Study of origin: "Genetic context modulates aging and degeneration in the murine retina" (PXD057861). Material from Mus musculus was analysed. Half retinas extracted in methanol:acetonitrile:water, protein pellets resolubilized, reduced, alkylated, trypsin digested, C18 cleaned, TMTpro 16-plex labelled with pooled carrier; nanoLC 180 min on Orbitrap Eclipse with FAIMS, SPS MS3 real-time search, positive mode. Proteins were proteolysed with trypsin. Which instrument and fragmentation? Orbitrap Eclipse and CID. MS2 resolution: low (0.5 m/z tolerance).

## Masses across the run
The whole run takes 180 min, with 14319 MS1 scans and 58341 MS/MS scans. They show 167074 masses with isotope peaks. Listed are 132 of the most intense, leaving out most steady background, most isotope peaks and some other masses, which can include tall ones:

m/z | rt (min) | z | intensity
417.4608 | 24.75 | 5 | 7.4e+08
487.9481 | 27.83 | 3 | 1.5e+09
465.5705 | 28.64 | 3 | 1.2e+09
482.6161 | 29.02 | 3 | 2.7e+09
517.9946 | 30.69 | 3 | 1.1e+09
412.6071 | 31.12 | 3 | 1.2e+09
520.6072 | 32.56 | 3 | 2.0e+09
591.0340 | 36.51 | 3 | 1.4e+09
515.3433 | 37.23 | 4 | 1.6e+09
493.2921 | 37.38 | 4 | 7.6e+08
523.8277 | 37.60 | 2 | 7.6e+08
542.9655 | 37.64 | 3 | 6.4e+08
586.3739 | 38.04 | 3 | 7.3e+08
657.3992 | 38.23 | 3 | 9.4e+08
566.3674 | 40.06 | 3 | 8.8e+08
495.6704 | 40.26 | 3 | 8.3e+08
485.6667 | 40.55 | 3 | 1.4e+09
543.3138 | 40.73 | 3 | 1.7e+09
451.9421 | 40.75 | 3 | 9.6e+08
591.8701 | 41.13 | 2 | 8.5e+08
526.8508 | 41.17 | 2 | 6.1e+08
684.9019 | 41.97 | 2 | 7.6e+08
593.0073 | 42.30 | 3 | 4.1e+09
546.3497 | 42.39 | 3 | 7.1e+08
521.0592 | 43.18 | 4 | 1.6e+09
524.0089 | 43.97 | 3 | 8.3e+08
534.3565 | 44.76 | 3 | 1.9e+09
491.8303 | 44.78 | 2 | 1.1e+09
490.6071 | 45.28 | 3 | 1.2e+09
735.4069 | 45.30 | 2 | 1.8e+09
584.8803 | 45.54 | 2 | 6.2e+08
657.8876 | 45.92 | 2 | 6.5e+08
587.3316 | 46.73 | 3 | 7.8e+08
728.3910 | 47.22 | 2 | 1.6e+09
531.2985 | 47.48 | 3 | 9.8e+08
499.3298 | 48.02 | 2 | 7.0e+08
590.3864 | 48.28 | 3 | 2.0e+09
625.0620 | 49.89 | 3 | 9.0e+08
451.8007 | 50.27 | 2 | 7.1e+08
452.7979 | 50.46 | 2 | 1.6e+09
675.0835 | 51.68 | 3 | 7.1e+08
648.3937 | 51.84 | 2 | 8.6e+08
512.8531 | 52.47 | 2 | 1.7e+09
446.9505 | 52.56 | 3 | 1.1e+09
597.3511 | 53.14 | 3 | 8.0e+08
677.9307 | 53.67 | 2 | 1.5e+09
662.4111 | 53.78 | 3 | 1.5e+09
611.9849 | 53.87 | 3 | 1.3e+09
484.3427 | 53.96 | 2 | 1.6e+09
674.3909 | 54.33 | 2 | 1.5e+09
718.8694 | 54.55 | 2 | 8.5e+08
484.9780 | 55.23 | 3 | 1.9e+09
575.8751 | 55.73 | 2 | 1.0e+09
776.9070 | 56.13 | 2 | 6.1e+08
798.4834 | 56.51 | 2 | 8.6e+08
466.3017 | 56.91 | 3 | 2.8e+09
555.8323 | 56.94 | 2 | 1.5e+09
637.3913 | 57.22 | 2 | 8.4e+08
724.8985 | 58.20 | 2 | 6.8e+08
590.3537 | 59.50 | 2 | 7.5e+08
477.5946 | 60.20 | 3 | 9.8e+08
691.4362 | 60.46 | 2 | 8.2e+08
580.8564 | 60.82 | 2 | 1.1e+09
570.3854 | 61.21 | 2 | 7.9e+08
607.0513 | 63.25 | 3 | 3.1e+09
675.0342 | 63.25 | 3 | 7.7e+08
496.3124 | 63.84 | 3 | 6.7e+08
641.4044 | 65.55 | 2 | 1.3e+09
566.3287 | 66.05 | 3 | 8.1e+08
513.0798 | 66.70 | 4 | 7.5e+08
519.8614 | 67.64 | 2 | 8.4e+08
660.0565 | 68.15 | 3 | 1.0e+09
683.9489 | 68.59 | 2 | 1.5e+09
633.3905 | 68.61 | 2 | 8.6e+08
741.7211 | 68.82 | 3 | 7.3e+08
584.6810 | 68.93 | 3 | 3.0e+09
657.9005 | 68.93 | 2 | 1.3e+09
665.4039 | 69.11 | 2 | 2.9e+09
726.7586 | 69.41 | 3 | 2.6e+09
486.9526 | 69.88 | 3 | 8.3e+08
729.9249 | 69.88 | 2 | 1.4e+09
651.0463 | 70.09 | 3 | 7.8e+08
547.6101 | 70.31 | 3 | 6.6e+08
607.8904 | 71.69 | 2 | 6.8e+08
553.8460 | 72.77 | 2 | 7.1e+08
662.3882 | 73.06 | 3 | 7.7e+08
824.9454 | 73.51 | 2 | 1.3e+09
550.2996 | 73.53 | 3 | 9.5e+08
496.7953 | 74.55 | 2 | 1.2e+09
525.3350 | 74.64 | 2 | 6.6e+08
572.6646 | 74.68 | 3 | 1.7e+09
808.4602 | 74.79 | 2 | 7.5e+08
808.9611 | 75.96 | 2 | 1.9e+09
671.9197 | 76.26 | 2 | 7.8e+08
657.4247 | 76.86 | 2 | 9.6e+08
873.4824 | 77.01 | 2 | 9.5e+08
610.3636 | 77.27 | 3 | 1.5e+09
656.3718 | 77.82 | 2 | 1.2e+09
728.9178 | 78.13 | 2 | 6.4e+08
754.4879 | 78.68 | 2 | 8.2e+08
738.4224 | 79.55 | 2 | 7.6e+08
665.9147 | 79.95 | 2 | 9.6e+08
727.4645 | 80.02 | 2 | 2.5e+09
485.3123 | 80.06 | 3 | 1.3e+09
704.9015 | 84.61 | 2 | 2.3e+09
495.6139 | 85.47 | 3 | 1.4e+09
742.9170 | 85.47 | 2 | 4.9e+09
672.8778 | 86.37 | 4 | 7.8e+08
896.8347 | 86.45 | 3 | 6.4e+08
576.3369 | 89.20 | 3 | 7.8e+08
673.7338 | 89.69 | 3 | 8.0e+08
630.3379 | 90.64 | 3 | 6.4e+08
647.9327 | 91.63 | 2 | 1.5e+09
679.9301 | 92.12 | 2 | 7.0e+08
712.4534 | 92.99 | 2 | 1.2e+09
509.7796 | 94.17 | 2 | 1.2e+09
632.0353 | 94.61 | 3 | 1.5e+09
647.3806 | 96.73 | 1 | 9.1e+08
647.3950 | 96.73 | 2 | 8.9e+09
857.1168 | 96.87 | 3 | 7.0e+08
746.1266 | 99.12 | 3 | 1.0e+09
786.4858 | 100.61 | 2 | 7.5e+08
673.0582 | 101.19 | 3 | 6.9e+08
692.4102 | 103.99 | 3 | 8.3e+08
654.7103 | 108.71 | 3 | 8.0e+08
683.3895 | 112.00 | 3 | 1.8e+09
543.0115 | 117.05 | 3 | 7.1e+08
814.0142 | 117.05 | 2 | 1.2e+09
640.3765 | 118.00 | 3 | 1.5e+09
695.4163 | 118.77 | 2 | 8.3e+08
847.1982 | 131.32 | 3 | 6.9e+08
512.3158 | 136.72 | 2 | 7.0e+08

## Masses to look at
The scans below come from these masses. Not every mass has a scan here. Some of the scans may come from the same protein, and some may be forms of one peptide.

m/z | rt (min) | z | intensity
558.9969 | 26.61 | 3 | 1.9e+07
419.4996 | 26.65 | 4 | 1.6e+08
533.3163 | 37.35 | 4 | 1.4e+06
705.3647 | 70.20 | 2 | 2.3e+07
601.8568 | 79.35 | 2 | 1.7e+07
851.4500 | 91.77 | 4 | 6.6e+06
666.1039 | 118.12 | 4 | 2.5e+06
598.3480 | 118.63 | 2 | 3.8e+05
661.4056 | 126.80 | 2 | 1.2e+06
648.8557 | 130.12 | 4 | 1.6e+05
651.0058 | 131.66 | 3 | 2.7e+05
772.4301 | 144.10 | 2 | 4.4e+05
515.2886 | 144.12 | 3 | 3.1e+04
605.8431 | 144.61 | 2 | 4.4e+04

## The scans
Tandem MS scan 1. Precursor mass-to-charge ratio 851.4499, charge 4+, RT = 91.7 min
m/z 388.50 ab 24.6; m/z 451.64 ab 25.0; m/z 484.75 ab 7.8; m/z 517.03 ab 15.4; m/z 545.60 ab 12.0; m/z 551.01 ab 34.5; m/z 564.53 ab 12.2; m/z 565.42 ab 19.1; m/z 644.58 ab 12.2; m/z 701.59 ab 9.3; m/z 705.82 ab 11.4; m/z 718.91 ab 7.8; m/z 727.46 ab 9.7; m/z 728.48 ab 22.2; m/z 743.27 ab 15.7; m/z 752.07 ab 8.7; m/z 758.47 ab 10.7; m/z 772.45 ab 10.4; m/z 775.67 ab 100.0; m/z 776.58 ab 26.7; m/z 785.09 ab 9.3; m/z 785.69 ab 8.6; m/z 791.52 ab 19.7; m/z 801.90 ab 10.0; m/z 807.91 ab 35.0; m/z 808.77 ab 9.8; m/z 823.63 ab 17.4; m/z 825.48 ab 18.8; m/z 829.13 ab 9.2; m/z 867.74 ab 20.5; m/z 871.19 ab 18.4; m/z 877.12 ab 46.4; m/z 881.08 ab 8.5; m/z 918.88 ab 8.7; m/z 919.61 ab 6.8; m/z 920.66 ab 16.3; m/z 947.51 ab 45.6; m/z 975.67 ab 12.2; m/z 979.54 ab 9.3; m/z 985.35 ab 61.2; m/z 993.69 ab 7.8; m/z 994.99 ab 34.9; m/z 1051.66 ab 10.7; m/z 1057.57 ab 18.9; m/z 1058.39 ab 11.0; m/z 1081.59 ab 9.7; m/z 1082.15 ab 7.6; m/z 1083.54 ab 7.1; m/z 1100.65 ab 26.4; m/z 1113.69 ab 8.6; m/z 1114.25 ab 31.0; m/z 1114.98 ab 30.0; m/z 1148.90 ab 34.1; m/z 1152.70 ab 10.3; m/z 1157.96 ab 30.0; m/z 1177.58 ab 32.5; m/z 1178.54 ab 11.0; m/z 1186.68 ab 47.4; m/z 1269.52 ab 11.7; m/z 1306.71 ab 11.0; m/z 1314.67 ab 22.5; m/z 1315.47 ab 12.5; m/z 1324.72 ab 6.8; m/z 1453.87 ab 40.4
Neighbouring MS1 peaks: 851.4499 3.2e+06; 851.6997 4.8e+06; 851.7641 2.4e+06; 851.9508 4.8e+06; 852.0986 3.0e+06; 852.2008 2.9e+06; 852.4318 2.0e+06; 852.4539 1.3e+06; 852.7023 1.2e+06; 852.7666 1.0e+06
Peak annotations:
- y2, 564.53
- y4, 775.67
- y4^2+, 388.50
- y6^2+, 517.03
- y7^2+, 545.60
- y17^2+, 1113.69
- y20^2+, 1306.71
- b3, 644.58
- b4, 791.52
- b5, 920.66
- b12^2+, 881.08
- b15^2+, 1057.57
- b17^2+, 1157.96
- b17^3+, 772.45
- b19^3+, 823.63
- b20^2+, 1314.67
- b20^3+, 877.12
- b22^3+, 947.51
- y4-NH3, 758.47
- b17-H2O^2+, 1148.90
- y4 iso1, 776.58
Candidates:
  [+304.2071]-IIIFEQENFQGHSHELSGPC[+57.0215]PNLK[+304.2071] (high)

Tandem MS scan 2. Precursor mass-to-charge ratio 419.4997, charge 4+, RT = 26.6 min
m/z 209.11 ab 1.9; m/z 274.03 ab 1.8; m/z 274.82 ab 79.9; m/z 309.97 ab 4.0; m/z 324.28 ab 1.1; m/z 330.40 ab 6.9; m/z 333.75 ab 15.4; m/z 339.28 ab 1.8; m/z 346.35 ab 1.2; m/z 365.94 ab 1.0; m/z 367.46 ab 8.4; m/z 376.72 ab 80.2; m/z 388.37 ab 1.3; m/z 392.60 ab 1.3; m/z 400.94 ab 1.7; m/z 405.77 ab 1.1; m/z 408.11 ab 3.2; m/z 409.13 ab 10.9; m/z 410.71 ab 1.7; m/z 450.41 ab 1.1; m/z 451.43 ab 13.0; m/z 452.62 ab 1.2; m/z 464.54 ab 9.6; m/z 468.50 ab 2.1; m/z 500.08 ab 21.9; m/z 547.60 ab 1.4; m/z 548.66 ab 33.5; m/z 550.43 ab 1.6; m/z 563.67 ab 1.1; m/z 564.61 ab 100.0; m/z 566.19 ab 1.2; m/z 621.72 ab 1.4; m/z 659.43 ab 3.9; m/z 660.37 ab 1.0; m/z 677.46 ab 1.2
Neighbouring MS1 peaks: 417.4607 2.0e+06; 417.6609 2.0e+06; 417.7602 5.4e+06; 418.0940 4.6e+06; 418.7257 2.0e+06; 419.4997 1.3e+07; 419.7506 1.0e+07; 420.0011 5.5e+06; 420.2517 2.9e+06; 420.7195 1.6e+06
Peak annotations:
- y1, 451.43
- y2^2+, 274.82
- b5^2+, 464.54
- b5^3+, 309.97
- b6^2+, 500.08
- b6^3+, 333.75
- b7^2+, 564.61
- b7^3+, 376.72
- b8^3+, 409.13
- y3-H2O, 659.43
- y2 or y7-H2O^2+, 548.66
- y1 iso1, 452.62
- y3-H2O iso1, 660.37
Candidates:
  [+304.2071]-RTEHVAEPK[+304.2071] (fairly high)

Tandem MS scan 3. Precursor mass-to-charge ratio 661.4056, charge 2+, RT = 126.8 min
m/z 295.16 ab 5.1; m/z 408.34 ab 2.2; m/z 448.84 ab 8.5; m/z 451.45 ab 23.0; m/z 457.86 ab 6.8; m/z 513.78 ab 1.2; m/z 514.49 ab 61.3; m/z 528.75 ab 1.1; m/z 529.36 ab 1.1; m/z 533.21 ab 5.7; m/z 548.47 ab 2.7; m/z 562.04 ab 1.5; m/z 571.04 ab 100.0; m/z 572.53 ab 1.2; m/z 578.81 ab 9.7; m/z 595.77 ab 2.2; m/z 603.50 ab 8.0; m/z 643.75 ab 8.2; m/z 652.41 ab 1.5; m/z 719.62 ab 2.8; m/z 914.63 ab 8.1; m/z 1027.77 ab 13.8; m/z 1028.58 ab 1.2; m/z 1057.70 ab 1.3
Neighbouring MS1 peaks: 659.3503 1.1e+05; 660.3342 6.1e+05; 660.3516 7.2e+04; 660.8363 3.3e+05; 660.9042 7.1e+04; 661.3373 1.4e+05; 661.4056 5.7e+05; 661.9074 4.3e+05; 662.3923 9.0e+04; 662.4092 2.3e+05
Peak annotations:
- y2, 295.16
- y3, 408.34
- y6, 719.62
- b3, 603.50
- b6, 914.63
- b7, 1027.77
- b7 iso1, 1028.58
Candidates:
  [+304.2071]-IGQPTLLLY (medium)

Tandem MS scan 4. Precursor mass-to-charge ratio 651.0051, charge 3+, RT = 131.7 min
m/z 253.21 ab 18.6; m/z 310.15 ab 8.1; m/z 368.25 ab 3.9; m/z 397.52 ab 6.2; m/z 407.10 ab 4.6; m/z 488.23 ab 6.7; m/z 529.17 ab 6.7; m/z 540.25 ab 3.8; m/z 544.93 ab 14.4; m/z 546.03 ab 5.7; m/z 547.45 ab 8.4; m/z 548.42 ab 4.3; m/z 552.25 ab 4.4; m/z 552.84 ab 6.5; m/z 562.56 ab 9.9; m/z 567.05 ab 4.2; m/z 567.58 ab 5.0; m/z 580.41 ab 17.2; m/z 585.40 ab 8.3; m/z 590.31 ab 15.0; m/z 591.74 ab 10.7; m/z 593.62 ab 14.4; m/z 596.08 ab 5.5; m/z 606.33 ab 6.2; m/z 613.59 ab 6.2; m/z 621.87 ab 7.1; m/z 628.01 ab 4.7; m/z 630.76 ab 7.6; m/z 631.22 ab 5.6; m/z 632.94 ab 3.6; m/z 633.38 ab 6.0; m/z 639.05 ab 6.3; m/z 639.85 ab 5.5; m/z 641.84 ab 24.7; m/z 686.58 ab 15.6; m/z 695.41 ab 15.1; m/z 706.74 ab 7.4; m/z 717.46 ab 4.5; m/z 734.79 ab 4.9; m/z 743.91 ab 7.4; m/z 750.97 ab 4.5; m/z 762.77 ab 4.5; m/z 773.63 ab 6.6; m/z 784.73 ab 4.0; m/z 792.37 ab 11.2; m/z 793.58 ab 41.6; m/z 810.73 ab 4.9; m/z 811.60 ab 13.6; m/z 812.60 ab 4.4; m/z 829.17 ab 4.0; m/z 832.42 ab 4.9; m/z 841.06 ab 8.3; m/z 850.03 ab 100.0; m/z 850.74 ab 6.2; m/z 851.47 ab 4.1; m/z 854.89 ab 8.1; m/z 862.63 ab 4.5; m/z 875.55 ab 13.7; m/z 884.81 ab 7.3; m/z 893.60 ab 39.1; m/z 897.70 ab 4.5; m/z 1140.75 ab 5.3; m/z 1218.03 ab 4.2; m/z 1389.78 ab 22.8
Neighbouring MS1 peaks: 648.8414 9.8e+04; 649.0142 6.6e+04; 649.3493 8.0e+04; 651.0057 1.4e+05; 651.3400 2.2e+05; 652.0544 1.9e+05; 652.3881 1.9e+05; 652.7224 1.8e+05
Peak annotations:
- y2, 253.21
- y5, 562.56
- y7, 792.37
- y10, 1140.75
- b2, 547.45
- b4, 811.60
- b6^2+, 544.93
- b7^2+, 580.41
- b9, 1389.78
- b9^2+, 695.41
- b10^2+, 743.91
- b11^2+, 793.58
- b12^2+, 850.03
- b13^2+, 893.60
- b8-H2O^2+, 621.87
- b9-H2O^2+, 686.58
- b12-H2O^2+, 841.06
- b4 iso1, 812.60
Candidates:
  [+304.2071]-LETYYNATEPVISF (fairly high)

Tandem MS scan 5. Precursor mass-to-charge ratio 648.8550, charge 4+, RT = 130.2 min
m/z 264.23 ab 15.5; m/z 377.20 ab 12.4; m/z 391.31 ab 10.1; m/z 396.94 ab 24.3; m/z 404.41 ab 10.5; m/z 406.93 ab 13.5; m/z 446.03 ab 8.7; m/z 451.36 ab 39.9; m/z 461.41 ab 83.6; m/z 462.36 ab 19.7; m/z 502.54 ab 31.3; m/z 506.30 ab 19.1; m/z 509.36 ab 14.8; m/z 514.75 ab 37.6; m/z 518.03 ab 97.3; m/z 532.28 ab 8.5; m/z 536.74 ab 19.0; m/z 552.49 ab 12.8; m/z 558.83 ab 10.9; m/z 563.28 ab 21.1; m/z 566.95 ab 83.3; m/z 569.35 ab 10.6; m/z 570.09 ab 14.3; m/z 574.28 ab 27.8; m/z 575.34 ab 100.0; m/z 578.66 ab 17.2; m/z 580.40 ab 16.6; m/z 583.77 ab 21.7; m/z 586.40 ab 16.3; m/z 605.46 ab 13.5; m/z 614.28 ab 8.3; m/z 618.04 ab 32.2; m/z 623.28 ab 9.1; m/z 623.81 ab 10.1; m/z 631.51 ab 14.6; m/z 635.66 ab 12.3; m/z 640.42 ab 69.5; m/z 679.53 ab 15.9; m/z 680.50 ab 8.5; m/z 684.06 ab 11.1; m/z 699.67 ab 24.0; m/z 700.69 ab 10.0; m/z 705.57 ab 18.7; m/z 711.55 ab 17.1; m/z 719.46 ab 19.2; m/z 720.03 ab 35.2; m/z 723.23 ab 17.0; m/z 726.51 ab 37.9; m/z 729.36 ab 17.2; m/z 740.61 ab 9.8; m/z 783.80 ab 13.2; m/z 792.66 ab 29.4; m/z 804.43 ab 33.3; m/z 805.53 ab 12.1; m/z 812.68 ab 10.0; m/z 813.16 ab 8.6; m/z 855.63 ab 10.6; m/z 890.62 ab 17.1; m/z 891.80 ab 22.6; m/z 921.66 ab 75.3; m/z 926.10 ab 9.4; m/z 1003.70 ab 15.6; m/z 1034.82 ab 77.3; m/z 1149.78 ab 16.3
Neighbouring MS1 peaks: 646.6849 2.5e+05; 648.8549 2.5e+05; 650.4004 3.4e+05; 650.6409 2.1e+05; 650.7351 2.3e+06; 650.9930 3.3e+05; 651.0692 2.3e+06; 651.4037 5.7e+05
Peak annotations:
- y3, 391.31
- y5, 563.28
- y6, 726.51
- y7, 855.63
- y10^2+, 605.46
- y12^2+, 719.46
- y13^2+, 783.80
- b3, 586.40
- b4, 699.67
- b5, 812.68
- b12^2+, 813.16
- b12-H2O^2+, 804.43
- b4 iso1, 700.69
Candidates:
  [+304.2071]-IPALLNTQPMLQLEYTATDR (fairly high)

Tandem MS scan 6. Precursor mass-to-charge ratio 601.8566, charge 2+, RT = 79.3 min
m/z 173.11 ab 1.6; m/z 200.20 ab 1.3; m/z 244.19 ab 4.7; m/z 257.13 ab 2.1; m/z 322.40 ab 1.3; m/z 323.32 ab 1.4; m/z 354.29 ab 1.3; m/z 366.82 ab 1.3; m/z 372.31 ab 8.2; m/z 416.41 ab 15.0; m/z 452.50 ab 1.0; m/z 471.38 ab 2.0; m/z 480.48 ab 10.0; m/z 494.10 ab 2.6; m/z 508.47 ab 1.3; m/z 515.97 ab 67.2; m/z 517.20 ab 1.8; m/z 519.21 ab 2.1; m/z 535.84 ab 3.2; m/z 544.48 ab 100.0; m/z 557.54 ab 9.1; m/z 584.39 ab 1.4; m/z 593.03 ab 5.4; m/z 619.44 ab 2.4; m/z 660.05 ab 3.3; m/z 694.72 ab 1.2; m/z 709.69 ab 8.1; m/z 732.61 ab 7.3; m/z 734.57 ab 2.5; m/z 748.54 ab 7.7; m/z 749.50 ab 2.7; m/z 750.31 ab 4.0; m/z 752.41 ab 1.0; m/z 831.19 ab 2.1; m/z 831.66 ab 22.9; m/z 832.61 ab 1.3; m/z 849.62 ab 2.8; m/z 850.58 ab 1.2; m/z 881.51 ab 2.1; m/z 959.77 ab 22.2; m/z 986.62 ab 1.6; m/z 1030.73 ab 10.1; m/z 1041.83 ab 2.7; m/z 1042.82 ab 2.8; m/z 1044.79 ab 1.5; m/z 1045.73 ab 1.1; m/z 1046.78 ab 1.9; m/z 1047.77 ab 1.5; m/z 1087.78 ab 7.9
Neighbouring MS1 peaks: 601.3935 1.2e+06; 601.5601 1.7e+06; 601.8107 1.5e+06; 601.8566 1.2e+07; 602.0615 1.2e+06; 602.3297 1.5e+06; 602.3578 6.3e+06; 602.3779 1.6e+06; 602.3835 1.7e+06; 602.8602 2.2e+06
Peak annotations:
- y3, 244.19
- y4, 372.31
- y5, 471.38
- b4, 619.44
- b5, 732.61
- b6, 831.66
- b7, 959.77
- b8, 1030.73
- b9, 1087.78
- b2-NH3 or b6^2+, 416.41
- precursor-H2O^2+, 593.03
- b6 iso1, 832.61
Candidates:
  [+304.2071]-AGSVLVQAGP (high)

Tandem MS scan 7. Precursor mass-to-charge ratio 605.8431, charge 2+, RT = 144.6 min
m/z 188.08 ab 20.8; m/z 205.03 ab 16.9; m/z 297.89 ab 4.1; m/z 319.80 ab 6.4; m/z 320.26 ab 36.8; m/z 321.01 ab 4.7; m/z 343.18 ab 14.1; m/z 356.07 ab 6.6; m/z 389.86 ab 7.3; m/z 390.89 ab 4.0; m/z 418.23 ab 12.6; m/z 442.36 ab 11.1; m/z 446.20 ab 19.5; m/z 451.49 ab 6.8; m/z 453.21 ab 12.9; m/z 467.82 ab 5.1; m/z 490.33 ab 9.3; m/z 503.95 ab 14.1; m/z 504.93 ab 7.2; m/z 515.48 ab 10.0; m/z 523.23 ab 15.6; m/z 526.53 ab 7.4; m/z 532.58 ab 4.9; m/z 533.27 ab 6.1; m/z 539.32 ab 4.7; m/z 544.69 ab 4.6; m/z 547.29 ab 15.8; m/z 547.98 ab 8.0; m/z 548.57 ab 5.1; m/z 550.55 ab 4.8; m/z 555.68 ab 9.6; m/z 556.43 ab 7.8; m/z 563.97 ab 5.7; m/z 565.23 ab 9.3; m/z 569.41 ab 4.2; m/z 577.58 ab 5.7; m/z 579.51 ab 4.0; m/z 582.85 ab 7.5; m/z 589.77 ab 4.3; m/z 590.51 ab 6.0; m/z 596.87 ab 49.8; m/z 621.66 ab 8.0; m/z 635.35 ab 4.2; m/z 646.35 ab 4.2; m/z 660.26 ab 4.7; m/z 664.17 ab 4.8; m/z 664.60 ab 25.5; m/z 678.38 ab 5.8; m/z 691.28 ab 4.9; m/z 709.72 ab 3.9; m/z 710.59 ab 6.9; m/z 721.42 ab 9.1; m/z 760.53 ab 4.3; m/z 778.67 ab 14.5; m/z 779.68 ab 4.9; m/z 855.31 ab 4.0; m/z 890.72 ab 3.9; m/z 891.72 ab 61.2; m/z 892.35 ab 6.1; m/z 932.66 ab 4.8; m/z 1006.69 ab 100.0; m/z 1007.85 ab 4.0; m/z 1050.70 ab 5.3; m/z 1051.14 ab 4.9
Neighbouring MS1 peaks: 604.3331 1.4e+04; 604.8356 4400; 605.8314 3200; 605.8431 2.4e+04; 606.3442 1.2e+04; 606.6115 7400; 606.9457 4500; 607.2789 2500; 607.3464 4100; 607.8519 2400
Peak annotations:
- y1, 205.03
- y2, 320.26
- y4, 490.33
- y5, 547.29
- b1, 418.23
- b2, 565.23
- b3, 664.60
- b4, 721.42
- b5, 778.67
- b6, 891.72
- b7, 1006.69
- b5-H2O, 760.53
- precursor-H2O^2+, 596.87
- b5 iso1, 779.68
- b7 iso1, 1007.85
Candidates:
  [+304.2071]-LFVGGLDW (high)

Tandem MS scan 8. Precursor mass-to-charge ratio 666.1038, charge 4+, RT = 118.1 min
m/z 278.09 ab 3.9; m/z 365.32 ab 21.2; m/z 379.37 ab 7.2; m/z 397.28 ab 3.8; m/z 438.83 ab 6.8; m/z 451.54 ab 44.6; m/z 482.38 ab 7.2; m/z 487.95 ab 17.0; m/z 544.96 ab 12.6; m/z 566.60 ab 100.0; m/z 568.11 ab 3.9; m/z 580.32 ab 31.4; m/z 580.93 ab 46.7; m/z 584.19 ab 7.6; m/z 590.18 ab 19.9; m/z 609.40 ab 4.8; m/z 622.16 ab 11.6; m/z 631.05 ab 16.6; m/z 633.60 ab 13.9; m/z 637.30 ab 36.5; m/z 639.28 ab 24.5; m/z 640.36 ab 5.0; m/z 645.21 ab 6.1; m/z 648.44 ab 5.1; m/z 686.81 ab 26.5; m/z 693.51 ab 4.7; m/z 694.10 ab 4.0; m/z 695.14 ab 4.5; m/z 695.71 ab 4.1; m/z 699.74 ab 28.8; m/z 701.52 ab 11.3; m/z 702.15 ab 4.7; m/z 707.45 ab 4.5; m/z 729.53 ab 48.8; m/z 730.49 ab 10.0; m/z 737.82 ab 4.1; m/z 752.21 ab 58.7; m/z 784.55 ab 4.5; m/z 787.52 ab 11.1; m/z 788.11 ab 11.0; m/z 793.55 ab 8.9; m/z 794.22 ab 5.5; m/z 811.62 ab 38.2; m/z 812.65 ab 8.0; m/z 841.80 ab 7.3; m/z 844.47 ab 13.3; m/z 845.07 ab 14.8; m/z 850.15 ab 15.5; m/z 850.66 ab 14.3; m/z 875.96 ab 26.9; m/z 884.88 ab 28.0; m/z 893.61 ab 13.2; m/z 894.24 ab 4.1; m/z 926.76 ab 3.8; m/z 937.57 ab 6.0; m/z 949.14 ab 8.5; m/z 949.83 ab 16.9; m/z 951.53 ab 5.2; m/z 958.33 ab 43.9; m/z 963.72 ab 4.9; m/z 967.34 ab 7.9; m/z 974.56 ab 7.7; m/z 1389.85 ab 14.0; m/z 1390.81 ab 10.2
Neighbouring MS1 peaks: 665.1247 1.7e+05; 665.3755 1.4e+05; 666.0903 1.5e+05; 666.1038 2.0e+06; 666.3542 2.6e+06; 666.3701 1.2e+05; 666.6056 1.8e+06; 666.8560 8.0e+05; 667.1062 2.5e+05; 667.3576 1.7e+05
Relative to scan 4, this peptide measures about 710.39 Da heavier. Shared peaks include that scan's b4, b6^2+, b9, b9^2+, b12^2+ and b13^2+. Moved by the same mass: scan 4's y2 to 963.72 (y5 here).
Peak annotations:
- y1, 451.54
- y2, 566.60
- y3, 729.53
- y3^2+, 365.32
- y4^2+, 438.83
- y5, 963.72
- y5^2+, 482.38
- y8^2+, 637.30
- y9^2+, 701.52
- y10^2+, 752.21
- y11^2+, 787.52
- y12^2+, 844.47
- b3, 648.44
- b4, 811.62
- b5, 974.56
- b5^2+, 487.95
- b6^2+, 544.96
- b8^2+, 631.05
- b9, 1389.85
- b9^2+, 695.71
- b12^2+, 850.15
- b13^2+, 893.61
- b14^2+, 967.34
- b8-H2O^2+, 622.16
- b11-H2O^2+, 784.55
- b13-H2O^2+, 884.88
- b14-H2O^2+, 958.33
- b4-H2O or b11^2+, 793.55
- y3 iso1, 730.49
- b4 iso1, 812.65
- b9 iso1, 1390.81
Candidates:
  [+304.2071]-LETYYNATEPVISFYDK[+304.2071] (high)

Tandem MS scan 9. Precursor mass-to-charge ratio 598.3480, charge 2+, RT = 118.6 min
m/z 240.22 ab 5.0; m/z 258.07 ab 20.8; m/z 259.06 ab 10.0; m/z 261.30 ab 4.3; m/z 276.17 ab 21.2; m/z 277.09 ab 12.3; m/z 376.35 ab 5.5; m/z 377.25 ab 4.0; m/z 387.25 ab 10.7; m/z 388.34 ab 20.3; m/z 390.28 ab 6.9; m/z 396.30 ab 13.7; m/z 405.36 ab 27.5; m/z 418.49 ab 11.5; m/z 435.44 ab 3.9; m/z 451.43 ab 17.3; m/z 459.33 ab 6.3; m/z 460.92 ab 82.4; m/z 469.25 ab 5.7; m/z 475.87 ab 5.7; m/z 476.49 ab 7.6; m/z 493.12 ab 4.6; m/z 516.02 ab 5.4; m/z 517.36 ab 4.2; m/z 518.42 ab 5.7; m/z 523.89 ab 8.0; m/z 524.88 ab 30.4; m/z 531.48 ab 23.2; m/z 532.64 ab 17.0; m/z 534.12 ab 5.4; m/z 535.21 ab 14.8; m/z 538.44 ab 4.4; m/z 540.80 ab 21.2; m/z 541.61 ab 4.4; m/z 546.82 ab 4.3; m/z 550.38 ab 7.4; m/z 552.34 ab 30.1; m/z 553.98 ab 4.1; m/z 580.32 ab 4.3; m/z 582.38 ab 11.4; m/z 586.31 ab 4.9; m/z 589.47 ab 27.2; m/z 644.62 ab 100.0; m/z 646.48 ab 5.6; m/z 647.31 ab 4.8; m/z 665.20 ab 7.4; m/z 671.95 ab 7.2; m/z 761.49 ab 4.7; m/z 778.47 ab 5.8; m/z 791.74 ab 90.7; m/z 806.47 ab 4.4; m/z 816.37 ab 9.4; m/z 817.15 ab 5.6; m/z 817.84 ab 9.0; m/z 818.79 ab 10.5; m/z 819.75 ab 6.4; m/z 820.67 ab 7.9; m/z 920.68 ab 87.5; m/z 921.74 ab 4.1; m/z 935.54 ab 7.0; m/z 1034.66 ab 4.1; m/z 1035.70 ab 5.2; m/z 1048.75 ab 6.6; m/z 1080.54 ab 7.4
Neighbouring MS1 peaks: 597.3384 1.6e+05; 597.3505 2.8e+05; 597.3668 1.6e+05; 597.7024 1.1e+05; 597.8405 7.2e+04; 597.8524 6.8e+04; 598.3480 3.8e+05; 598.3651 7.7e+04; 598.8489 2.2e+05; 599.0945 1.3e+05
Relative to scan 1, this peptide measures about 2207.09 Da lighter. Shared peaks include scan 1's b3, b4 and b5.
Peak annotations:
- y2, 276.17
- y3, 405.36
- y4, 552.34
- y6, 778.47
- b1, 418.49
- b2, 531.48
- b3, 644.62
- b4, 791.74
- b5, 920.68
- b6, 1048.75
- y3-H2O, 387.25
- y3-NH3, 388.34
- y6-NH3, 761.49
- a1, 390.28
- precursor-H2O^2+, 589.47
- b5 iso1, 921.74
Candidates:
  [+304.2071]-IIIFEQE (high)

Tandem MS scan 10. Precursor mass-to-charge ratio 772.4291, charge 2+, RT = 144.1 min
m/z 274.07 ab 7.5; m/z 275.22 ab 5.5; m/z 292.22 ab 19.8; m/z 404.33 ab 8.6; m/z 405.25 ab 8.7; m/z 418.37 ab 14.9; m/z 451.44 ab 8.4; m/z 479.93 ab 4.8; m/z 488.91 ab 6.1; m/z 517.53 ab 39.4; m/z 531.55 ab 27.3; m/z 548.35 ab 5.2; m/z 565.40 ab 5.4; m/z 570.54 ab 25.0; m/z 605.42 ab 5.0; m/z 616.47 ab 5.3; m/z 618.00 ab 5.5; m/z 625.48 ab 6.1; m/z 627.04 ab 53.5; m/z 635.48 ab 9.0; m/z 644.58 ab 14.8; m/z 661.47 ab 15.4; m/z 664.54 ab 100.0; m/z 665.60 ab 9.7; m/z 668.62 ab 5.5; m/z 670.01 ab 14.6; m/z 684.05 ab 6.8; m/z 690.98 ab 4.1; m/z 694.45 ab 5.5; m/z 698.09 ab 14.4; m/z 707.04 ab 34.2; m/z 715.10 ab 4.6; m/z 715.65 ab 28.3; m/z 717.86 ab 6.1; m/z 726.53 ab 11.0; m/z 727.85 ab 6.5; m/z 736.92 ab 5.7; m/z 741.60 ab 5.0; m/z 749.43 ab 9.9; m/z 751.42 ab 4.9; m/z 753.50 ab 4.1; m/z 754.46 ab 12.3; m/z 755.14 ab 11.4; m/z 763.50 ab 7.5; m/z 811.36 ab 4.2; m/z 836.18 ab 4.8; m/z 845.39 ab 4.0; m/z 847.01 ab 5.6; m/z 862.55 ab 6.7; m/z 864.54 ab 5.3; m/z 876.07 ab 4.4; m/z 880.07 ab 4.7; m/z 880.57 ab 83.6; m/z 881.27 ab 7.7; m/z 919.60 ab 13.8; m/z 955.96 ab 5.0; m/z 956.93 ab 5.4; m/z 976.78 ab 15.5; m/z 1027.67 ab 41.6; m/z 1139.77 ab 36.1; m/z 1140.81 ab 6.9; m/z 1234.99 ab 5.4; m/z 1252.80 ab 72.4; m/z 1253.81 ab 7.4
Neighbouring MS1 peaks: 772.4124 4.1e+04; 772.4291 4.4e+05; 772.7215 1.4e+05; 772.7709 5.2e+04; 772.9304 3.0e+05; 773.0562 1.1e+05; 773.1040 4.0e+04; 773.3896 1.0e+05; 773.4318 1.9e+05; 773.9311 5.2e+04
Peak annotations:
- y2, 292.22
- y3, 405.25
- y5, 625.48
- y6, 726.53
- y8, 880.57
- y9, 1027.67
- b1, 404.33
- b2, 517.53
- b3, 664.54
- b6, 919.60
- b7, 976.78
- b8, 1139.77
- b9, 1252.80
- y8-H2O, 862.55
- precursor-H2O^2+, 763.50
- b3 iso1, 665.60
- b9 iso1, 1253.81
Candidates:
  [+304.2071]-VIFPGTGYLC[+57.0215]L (high)

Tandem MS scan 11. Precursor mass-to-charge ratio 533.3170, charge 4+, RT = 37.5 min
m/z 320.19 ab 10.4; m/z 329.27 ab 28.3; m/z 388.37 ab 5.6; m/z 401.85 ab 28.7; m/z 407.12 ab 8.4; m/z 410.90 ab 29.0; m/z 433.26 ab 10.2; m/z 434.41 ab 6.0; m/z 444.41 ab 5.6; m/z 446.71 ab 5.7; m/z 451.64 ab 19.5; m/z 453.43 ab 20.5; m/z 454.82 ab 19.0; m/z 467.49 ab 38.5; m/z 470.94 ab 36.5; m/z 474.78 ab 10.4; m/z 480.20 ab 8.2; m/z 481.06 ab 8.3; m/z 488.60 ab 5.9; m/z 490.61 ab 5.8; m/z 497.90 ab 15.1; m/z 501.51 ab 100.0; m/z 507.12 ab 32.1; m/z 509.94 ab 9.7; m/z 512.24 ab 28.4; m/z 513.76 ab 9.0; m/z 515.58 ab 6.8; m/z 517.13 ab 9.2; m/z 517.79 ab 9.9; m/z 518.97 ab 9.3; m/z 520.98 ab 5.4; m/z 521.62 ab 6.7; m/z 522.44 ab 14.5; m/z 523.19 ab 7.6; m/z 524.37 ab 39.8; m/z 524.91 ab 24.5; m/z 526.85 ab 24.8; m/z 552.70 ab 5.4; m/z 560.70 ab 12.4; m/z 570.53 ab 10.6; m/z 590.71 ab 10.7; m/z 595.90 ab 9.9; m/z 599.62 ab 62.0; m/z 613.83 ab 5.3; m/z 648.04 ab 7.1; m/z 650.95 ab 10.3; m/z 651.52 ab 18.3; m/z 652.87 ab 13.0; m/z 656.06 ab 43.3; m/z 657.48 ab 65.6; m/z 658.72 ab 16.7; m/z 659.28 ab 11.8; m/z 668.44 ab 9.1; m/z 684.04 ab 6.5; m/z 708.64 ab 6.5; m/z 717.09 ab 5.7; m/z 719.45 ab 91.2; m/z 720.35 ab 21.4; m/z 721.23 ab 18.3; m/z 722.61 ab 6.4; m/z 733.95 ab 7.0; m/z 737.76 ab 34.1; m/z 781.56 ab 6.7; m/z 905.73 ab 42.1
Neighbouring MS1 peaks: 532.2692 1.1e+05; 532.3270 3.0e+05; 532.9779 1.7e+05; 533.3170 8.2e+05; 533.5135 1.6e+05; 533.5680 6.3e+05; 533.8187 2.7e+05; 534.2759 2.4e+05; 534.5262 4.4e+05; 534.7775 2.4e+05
Peak annotations:
- y3^2+, 470.94
- y5^2+, 599.62
- y6^2+, 656.06
- y7^2+, 737.76
- b2, 570.53
- b3, 657.48
- b3^2+, 329.27
- b4^2+, 410.90
- b5^2+, 467.49
- b7^2+, 595.90
- b1 or y1-H2O, 433.26
Candidates:
  [+304.2071]-QHSYIEQGK[+304.2071]K[+304.2071] (fairly high)

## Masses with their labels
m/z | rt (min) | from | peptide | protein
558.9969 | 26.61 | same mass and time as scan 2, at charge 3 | [+304.2071]-RTEHVAEPK[+304.2071] | Mgarp
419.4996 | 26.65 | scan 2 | [+304.2071]-RTEHVAEPK[+304.2071] | Mgarp
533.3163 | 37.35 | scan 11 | [+304.2071]-QHSYIEQGK[+304.2071]K[+304.2071] | Ctcf
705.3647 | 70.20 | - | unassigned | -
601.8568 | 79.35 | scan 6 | [+304.2071]-AGSVLVQAGP | Crybb2
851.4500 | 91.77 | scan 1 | [+304.2071]-IIIFEQENFQGHSHELSGPC[+57.0215]PNLK[+304.2071] | Crybb2
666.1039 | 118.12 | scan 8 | [+304.2071]-LETYYNATEPVISFYDK[+304.2071] | Ak1
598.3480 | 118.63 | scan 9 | [+304.2071]-IIIFEQE | Crybb2
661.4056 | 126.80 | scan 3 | [+304.2071]-IGQPTLLLY (uncertain) | Ak1, if the peptide is right
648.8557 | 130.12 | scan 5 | [+304.2071]-IPALLNTQPMLQLEYTATDR | Fasn
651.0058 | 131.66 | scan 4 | [+304.2071]-LETYYNATEPVISF | Ak1
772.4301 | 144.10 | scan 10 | [+304.2071]-VIFPGTGYLC[+57.0215]L | Fasn
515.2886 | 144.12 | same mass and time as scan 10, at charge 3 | [+304.2071]-VIFPGTGYLC[+57.0215]L | Fasn
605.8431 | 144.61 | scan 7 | [+304.2071]-LFVGGLDW | Dazap1

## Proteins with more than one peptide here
- Scans 1, 6 and 9: 3 peptides of Beta-crystallin B2 (Crybb2, P62696). These scans cover residues 19-42 and 49-58 of its 205 residues.
- Scans 4 and 8: 2 peptides of Adenylate kinase isoenzyme 1 (Ak1, Q9R0Y5). These scans cover residues 150-166 of its 194 residues. Scan 3 may belong here too.
- Scans 5 and 10: 2 peptides of Fatty acid synthase (Fasn, P19096). These scans cover residues 884-894 and 1251-1270 of its 2504 residues.